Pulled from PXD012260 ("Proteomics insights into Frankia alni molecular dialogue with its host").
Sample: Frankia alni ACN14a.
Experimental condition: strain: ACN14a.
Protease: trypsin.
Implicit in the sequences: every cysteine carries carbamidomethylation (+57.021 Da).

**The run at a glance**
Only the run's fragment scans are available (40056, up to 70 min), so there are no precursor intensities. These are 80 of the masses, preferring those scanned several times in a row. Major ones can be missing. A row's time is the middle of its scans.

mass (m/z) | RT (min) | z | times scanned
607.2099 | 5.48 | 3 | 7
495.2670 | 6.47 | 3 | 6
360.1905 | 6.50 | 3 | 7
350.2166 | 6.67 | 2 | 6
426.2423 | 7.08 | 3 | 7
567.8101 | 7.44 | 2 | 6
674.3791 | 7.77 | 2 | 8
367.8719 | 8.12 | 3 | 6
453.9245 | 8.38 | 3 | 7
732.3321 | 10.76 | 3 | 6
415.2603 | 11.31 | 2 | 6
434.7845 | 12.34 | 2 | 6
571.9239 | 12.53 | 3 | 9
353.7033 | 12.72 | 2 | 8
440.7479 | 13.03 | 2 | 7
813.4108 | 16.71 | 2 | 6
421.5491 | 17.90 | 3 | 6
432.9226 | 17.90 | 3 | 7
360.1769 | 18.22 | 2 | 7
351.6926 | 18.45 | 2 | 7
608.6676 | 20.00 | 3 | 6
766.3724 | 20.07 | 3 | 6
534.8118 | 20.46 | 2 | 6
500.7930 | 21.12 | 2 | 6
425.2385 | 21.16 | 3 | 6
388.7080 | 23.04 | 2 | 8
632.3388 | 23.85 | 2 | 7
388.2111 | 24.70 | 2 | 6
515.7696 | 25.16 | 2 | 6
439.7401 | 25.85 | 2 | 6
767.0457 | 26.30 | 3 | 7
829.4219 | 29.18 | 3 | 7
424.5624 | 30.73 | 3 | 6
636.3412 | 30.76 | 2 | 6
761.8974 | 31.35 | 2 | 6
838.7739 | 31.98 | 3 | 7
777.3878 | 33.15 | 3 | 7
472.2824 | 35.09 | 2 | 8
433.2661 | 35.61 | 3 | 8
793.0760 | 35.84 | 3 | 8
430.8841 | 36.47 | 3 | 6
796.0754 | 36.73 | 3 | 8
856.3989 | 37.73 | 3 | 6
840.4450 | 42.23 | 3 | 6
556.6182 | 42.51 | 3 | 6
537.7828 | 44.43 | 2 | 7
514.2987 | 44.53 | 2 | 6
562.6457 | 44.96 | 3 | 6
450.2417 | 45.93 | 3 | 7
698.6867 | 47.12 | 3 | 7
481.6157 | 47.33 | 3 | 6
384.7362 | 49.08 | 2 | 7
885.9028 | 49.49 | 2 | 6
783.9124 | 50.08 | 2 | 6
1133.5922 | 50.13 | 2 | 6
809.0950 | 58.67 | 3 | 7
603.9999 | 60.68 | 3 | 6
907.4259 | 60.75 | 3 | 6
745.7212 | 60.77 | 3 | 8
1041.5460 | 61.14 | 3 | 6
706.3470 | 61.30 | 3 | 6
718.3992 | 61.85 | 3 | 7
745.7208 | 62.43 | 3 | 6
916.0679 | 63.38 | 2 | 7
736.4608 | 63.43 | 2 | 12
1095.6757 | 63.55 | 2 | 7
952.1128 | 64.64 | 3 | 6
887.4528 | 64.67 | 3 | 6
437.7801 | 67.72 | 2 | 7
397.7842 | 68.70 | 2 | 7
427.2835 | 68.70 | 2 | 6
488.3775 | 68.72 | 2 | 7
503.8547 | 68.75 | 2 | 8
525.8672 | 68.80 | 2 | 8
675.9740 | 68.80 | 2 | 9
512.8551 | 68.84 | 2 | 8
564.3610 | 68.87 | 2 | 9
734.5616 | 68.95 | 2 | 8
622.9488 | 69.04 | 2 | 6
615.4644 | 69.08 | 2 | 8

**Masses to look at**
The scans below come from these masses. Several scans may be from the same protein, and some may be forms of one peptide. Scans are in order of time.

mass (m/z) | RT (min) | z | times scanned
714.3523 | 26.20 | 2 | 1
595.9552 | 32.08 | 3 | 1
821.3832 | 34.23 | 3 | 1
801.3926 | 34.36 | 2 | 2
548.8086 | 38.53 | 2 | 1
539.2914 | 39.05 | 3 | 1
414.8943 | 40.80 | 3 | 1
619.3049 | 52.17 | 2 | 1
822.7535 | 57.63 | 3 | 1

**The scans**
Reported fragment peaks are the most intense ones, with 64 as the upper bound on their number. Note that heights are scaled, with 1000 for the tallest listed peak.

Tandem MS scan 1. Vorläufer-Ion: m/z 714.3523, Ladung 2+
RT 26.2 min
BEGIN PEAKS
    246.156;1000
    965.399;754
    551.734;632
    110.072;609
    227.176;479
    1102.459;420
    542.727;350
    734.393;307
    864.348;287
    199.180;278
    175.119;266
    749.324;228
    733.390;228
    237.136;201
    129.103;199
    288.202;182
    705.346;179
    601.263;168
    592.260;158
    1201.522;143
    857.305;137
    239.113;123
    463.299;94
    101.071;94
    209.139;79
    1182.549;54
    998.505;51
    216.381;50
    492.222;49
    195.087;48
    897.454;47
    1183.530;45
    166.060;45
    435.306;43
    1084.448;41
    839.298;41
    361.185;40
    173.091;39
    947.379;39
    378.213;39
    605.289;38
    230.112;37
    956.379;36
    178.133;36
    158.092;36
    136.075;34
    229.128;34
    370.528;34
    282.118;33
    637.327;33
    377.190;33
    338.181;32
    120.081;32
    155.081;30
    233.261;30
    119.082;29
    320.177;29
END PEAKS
Peak assignments: y1 at 175.119 | y2 at 246.156 | y3 at 361.185 | y4 at 492.222 | y6 at 749.324 | y7 at 864.348 | y8 at 965.399 | y9 at 1102.459 | y9^2 at 551.734 | y10 at 1201.522 | y10^2 at 601.263 | b2 at 227.176 | b4 at 463.299 | b10 at 1182.549 | y1-NH3 at 158.092 | y2-NH3 at 229.128 | y8-H2O at 947.379 | y9-H2O at 1084.448 | y9-H2O^2 at 542.727 | y10-H2O at 1183.530 | y10-H2O^2 at 592.260 | a2 at 199.180 | a4 at 435.306 | p-H2O^2 at 705.346 | internal VH-CO at 209.139 | internal VH at 237.136 | internal HT at 239.113 | internal VHT at 338.181 | Q immonium at 101.071 | H immonium at 110.072
Sequence: LLVHTDQEMDAR
Match probability: 0.99
Source protein: AMP-dependent synthetase/ligase domain-containing protein (FRAAL2358, Q0RN82)

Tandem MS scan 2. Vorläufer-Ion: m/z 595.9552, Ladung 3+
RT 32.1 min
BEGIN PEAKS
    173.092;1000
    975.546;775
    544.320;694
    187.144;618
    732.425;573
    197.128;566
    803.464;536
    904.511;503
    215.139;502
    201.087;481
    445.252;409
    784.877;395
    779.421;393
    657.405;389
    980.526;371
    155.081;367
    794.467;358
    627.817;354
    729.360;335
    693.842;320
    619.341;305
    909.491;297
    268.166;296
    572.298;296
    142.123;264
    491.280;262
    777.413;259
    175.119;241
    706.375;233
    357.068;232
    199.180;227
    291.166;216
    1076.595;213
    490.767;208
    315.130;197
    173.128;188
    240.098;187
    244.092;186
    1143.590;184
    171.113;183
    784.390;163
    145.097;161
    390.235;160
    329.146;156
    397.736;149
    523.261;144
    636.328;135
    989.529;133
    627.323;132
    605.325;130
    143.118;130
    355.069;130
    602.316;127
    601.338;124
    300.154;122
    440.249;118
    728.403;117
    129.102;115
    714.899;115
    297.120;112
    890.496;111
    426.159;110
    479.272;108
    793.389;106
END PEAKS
Peak assignments: y1 at 175.119 | y4 at 445.252 | y5 at 544.320 | y6 at 657.405 | y7 at 794.467 | y7^2 at 397.736 | y8 at 909.491 | y9 at 980.526 | y9^2 at 490.767 | y10 at 1143.590 | y10^2 at 572.298 | y11^2 at 636.328 | y12^2 at 693.842 | y13^2 at 729.360 | y14^2 at 793.389 | b2 at 201.087 | b3 at 329.146 | y11-H2O^2 at 627.323 | y11-NH3^2 at 627.817 | y14-H2O^2 at 784.390 | y14-NH3^2 at 784.877 | a2 at 173.092 | internal VA-CO at 143.118 | internal VA at 171.113 | internal DQ at 244.092 | internal QAD at 315.130
Sequence: AEQADQYADHIVAQAR
Match probability: 0.99
Source protein: AMP-dependent synthetase/ligase domain-containing protein (FRAAL2358, Q0RN82)

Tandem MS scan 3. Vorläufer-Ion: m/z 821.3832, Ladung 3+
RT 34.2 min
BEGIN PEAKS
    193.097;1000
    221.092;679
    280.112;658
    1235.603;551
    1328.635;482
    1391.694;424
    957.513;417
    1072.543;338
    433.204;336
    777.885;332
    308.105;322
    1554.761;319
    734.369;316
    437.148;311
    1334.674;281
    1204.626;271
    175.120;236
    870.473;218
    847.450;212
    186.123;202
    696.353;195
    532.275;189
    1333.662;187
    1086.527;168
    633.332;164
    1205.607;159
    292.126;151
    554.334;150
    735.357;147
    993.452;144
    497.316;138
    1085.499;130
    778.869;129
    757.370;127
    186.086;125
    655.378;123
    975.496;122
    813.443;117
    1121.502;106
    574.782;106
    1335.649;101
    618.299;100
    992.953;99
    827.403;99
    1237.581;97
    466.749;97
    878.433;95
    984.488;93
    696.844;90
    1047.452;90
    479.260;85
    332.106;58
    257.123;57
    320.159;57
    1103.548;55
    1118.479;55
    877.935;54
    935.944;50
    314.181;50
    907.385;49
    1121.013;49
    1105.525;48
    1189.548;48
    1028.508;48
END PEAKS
Peak assignments: y1 at 175.120 | y4 at 497.316 | y5 at 554.334 | y6 at 655.378 | y8 at 813.443 | y9 at 870.473 | y10 at 957.513 | y10^2 at 479.260 | y11 at 1072.543 | y12 at 1235.603 | y12^2 at 618.299 | y13 at 1334.674 | y14 at 1391.694 | y14^2 at 696.353 | y15 at 1554.761 | y15^2 at 777.885 | y16^2 at 827.403 | y17^2 at 877.935 | y19^2 at 992.953 | y21^2 at 1085.499 | y22^2 at 1121.013 | b2 at 221.092 | b3 at 292.126 | b9 at 907.385 | a2 at 193.097 | internal GQ at 186.086 | internal AGQ at 257.123 | internal VYG at 320.159 | internal DDT at 332.106 | y17^2+i at 878.433 | y19^2+i at 993.452
Sequence: GYAGQDDTVYGVYDSGGTTGPPKR isolated at M+1
Match probability: 0.99
Source protein: AMP-dependent synthetase/ligase domain-containing protein (FRAAL2358, Q0RN82)

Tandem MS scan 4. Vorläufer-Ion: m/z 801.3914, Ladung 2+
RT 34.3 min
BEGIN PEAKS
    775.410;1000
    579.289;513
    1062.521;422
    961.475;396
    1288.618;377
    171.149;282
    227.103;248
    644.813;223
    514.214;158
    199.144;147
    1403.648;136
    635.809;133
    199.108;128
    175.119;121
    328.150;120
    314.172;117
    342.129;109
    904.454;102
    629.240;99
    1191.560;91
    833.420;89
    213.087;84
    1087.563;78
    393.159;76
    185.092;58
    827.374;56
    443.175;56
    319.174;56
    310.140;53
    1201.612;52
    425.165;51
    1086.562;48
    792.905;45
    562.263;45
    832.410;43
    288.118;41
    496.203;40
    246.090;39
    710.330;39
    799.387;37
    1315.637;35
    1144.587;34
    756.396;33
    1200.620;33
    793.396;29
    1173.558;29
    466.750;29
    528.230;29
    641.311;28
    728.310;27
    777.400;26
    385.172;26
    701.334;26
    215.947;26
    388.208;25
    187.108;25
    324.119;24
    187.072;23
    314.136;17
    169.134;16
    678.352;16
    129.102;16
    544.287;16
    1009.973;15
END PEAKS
Peak assignments: y1 at 175.119 | y3 at 319.174 | y5 at 579.289 | y6 at 678.352 | y7 at 775.410 | y7^2 at 388.208 | y8 at 904.454 | y9 at 961.475 | y10 at 1062.521 | y11 at 1191.560 | y12 at 1288.618 | y12^2 at 644.813 | y13 at 1403.648 | b2 at 199.144 | b3 at 314.172 | b6 at 641.311 | b8 at 827.374 | y5-NH3 at 562.263 | y11-H2O at 1173.558 | y12-H2O^2 at 635.809 | a2 at 171.149 | a8 at 799.387 | internal DP-CO at 185.092 | internal GE at 187.072 | internal PE-CO at 199.108 | internal DP at 213.087 | internal PE at 227.103 | internal ETG at 288.118 | internal PET-H2O at 310.140 | internal DPE-H2O at 324.119 | internal PET at 328.150 | internal DPE at 342.129 | internal PETG at 385.172 | internal DPET at 443.175 | internal PETGE at 514.214
Sequence: VVDPETGEPVPYGSR
Match probability: 0.99
Source protein: AMP-dependent synthetase/ligase domain-containing protein (FRAAL2358, Q0RN82)

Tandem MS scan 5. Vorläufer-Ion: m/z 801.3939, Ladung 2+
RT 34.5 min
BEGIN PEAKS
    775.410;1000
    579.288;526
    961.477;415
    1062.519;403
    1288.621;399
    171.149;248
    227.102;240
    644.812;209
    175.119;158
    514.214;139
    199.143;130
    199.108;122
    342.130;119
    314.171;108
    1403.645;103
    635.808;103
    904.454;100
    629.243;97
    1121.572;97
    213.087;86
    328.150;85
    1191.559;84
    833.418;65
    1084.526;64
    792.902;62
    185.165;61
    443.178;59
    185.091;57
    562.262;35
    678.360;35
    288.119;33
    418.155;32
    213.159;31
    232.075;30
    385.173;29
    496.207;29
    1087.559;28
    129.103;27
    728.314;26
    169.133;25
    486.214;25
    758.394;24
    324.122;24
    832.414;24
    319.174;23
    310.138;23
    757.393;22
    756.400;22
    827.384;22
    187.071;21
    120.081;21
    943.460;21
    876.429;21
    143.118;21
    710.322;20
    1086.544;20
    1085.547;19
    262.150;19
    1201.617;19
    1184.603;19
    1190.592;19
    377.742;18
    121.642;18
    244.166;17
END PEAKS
Same precursor as scan 4 and at about the same time. The peaks in common include that scan's y7, y8, y9, y10, y11, y12, y12^2 and y13.
Peak assignments: y1 at 175.119 | y2 at 262.150 | y3 at 319.174 | y5 at 579.288 | y6 at 678.360 | y7 at 775.410 | y8 at 904.454 | y9 at 961.477 | y10 at 1062.519 | y11 at 1191.559 | y12 at 1288.621 | y12^2 at 644.812 | y13 at 1403.645 | b2 at 199.143 | b3 at 314.171 | b8 at 827.384 | y5-NH3 at 562.262 | y7-H2O at 757.393 | y7-NH3 at 758.394 | y9-H2O at 943.460 | y12-H2O^2 at 635.808 | a2 at 171.149 | internal DP-CO at 185.091 | internal GE at 187.071 | internal PE-CO at 199.108 | internal DP at 213.087 | internal PE at 227.102 | internal ETG at 288.119 | internal PET-H2O at 310.138 | internal DPE-H2O at 324.122 | internal PET at 328.150 | internal DPE at 342.130 | internal PETG at 385.173 | internal DPET at 443.178 | internal PETGE at 514.214
Sequence: VVDPETGEPVPYGSR
Match probability: 0.99
Source protein: AMP-dependent synthetase/ligase domain-containing protein (FRAAL2358, Q0RN82)

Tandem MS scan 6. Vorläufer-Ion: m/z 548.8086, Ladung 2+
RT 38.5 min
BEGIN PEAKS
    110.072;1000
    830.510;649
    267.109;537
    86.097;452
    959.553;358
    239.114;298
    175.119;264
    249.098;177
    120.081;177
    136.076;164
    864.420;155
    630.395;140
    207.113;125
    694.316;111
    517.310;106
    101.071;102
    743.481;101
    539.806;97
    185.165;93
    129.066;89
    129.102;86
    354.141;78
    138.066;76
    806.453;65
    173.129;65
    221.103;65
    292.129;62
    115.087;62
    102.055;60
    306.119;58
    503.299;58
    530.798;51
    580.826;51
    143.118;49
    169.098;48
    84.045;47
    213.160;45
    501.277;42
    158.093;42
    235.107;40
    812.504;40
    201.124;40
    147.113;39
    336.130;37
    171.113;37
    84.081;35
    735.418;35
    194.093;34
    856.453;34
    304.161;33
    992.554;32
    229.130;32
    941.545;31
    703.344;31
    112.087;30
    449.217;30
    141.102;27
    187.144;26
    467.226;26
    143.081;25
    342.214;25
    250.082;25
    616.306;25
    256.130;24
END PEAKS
Peak assignments: y1 at 175.119 | y5 at 517.310 | y6 at 630.395 | y7 at 743.481 | y8 at 830.510 | y9 at 959.553 | b2 at 267.109 | b3 at 354.141 | b4 at 467.226 | y1-NH3 at 158.093 | y2-NH3 at 229.130 | y3-NH3 at 342.214 | y8-H2O at 812.504 | y9-H2O at 941.545 | b2-H2O at 249.098 | b3-H2O at 336.130 | b4-H2O at 449.217 | a2 at 239.114 | p-H2O^2 at 539.806 | internal SI-CO at 173.129 | internal SI at 201.124 | E-H2O immonium at 84.045 | L/I immonium at 86.097 | E immonium at 102.055 | H immonium at 110.072 | R-NH3 immonium at 112.087
Sequence: HESILSALAR
Match probability: 0.99
Source protein: 3-dehydroquinate dehydratase (aroD, Q0RS87)

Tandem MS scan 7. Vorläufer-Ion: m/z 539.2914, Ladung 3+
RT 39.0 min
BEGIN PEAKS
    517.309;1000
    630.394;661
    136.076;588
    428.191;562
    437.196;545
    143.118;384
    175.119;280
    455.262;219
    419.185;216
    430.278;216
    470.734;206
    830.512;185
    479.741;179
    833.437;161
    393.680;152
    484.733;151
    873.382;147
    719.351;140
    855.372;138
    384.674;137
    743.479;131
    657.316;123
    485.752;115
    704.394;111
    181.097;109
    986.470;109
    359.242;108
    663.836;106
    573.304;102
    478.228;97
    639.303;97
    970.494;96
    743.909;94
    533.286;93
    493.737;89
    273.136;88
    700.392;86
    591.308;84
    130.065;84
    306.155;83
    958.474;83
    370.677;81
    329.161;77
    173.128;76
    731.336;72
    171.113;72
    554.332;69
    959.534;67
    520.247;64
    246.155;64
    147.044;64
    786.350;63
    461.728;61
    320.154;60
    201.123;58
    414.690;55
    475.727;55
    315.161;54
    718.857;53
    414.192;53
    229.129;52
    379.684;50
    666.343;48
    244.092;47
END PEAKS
Relative to scan 6, the neutral mass is about 519.25 Da heavier. Shared peaks include that scan's y1, y5, y6, y7 and y8. Moved by the same mass: that scan's b2 to 786.350 (b6 here), b3 to 873.382 (b7 here), b4 to 986.470 (b8 here).
Peak assignments: y1 at 175.119 | y2 at 246.155 | y3 at 359.242 | y4 at 430.278 | y5 at 517.309 | y6 at 630.394 | y7 at 743.479 | y8 at 830.512 | y12^2 at 700.392 | y13^2 at 743.909 | b4 at 520.247 | b5 at 657.316 | b5^2 at 329.161 | b6 at 786.350 | b6^2 at 393.680 | b7 at 873.382 | b7^2 at 437.196 | b8 at 986.470 | b8^2 at 493.737 | y2-NH3 at 229.129 | b5-H2O at 639.303 | b5-H2O^2 at 320.154 | b6-H2O^2 at 384.674 | b7-H2O at 855.372 | b7-H2O^2 at 428.191 | b8-H2O^2 at 484.733 | a8 at 958.474 | p-H2O^3 at 533.286 | internal SI-CO at 173.128 | internal SI at 201.123
Sequence: ESFRHESILSALAR
Match probability: 0.99
Source protein: 3-dehydroquinate dehydratase (aroD, Q0RS87)
Likely co-fragmented peptide: YQDQLHELISTDR, 3+, precursor 539.93. Ions: y4 at 478.228 | y5 at 591.308 | y6 at 704.394 | y7 at 833.437 | y8 at 970.494

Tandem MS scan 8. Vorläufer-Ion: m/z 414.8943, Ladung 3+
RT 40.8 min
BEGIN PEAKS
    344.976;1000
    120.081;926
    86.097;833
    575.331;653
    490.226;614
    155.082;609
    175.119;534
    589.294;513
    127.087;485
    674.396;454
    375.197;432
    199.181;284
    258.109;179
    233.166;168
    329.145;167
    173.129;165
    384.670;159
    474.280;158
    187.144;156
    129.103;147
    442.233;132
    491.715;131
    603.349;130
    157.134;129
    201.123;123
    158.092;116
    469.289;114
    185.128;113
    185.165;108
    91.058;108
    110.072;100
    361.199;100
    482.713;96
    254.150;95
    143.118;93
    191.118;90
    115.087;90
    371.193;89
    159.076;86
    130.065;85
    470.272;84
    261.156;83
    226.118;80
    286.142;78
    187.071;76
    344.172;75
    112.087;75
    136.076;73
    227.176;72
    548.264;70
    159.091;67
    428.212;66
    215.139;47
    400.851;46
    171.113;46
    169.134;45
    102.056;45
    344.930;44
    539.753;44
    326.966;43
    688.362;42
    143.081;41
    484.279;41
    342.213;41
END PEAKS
Peak assignments: y1 at 175.119 | y3 at 375.197 | y4 at 490.226 | y5 at 589.294 | y6 at 688.362 | b2 at 227.176 | b5 at 484.279 | y1-NH3 at 158.092 | y5-H2O^2 at 286.142 | a2 at 199.181 | internal AAD at 258.109 | internal AADA at 329.145 | internal IAAD at 371.193 | L/I immonium at 86.097 | E immonium at 102.056 | R-NH3 immonium at 112.087
Sequence: LIAADAVVDAER
Match probability: 0.99
Source protein: Ferredoxin reductase (FRAAL3171, Q0RKZ0)
Likely co-fragmented peptide: GPVTLWR, 2+, precursor 414.74. Ions: b2 at 155.082 | b3 at 254.150 | y2 at 361.199 | y3 at 474.280 | y4 at 575.331 | y5 at 674.396

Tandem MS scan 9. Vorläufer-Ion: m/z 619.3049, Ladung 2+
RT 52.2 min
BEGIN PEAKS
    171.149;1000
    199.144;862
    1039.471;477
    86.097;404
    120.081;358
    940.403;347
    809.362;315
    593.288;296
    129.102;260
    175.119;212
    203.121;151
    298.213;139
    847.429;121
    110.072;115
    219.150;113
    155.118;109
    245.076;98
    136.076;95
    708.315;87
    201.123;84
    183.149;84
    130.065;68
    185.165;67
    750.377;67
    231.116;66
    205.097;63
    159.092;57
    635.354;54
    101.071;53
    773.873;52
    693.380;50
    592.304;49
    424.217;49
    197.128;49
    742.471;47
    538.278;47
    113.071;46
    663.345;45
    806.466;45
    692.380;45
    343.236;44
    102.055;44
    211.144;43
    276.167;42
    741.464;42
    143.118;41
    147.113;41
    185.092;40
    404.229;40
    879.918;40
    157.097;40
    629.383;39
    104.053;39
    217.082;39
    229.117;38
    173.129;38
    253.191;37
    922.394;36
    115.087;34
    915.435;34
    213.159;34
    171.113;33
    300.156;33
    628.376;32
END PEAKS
Peak assignments: y1 at 175.119 | y2 at 276.167 | y4 at 593.288 | y5 at 708.315 | y6 at 809.362 | y7 at 940.403 | y8 at 1039.471 | b2 at 199.144 | b3 at 298.213 | y7-H2O at 922.394 | a2 at 171.149 | internal VM-CO at 203.121 | internal TD at 217.082 | internal VM at 231.116 | M immonium at 104.053 | W immonium at 159.092
Sequence: VVVMTDWMTR
Match probability: 0.99
Source protein: AMP-dependent synthetase/ligase domain-containing protein (FRAAL2358, Q0RN82)

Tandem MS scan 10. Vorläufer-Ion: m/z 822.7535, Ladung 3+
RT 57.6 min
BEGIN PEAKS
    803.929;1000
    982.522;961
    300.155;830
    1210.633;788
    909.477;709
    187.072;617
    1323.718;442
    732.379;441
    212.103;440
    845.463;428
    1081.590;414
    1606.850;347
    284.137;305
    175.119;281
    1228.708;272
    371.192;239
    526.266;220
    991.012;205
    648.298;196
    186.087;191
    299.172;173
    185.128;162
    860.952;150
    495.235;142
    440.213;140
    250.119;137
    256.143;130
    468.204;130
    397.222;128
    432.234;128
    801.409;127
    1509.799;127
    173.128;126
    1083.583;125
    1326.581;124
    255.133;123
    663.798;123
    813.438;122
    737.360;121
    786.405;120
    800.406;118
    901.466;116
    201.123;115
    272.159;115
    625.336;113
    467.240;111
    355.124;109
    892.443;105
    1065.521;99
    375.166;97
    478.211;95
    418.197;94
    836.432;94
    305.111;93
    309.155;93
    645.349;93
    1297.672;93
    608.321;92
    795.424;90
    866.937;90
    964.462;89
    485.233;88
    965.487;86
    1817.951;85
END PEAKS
Peak assignments: y1 at 175.119 | y3 at 432.234 | y5 at 645.349 | y6 at 732.379 | y7 at 845.463 | y8 at 982.522 | y9 at 1081.590 | y10 at 1210.633 | y11 at 1323.718 | y12 at 1509.799 | y13 at 1606.850 | y13^2 at 803.929 | y14^2 at 860.952 | y15 at 1817.951 | y15^2 at 909.477 | y16^2 at 991.012 | b2 at 187.072 | b3 at 300.155 | b4 at 371.192 | b5 at 485.233 | b6 at 648.298 | y8-NH3 at 965.487 | a3 at 272.159 | internal LS-CO at 173.128 | internal AL at 185.128 | internal AN at 186.087 | internal LS at 201.123 | internal PN at 212.103 | internal PW-CO at 256.143 | internal PW at 284.137 | internal LAN at 299.172 | internal PNP at 309.155 | internal NYP at 375.166 | internal PWI at 397.222 | internal PNPW at 495.235 | internal PWIE at 526.266 | internal PNPWI at 608.321 | internal PWIEV at 625.336 | internal PNPWIE at 737.360
Sequence: DALANYPNPWIEVHLSNVWAR isolated at M+1
Match probability: 0.99
Source protein: 3-dehydroquinate dehydratase (aroD, Q0RS87)

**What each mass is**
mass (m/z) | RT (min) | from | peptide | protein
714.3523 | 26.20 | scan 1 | LLVHTDQEMDAR | AMP-dependent synthetase/ligase domain-containing protein (Q0RN82)
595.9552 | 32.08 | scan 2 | AEQADQYADHIVAQAR | AMP-dependent synthetase/ligase domain-containing protein (Q0RN82)
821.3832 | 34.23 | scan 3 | GYAGQDDTVYGVYDSGGTTGPPKR isolated at M+1 | AMP-dependent synthetase/ligase domain-containing protein (Q0RN82)
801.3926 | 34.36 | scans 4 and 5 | VVDPETGEPVPYGSR | AMP-dependent synthetase/ligase domain-containing protein (Q0RN82)
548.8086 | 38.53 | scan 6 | HESILSALAR | aroD
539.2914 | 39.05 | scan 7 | ESFRHESILSALAR | aroD
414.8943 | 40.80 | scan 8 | LIAADAVVDAER | Ferredoxin reductase (Q0RKZ0)
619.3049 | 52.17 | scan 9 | VVVMTDWMTR | AMP-dependent synthetase/ligase domain-containing protein (Q0RN82)
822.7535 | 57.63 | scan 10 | DALANYPNPWIEVHLSNVWAR isolated at M+1 | aroD

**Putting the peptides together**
- Scans 1, 2, 3, 4, 5 and 9: 5 peptides of AMP-dependent synthetase/ligase domain-containing protein (FRAAL2358, Q0RN82). These scans cover residues 101-146, 199-214 and 315-329 of its 385 residues.
- Scans 6, 7 and 10: 3 peptides of 3-dehydroquinate dehydratase (aroD, Q0RS87). These scans cover residues 65-99 of its 126 residues.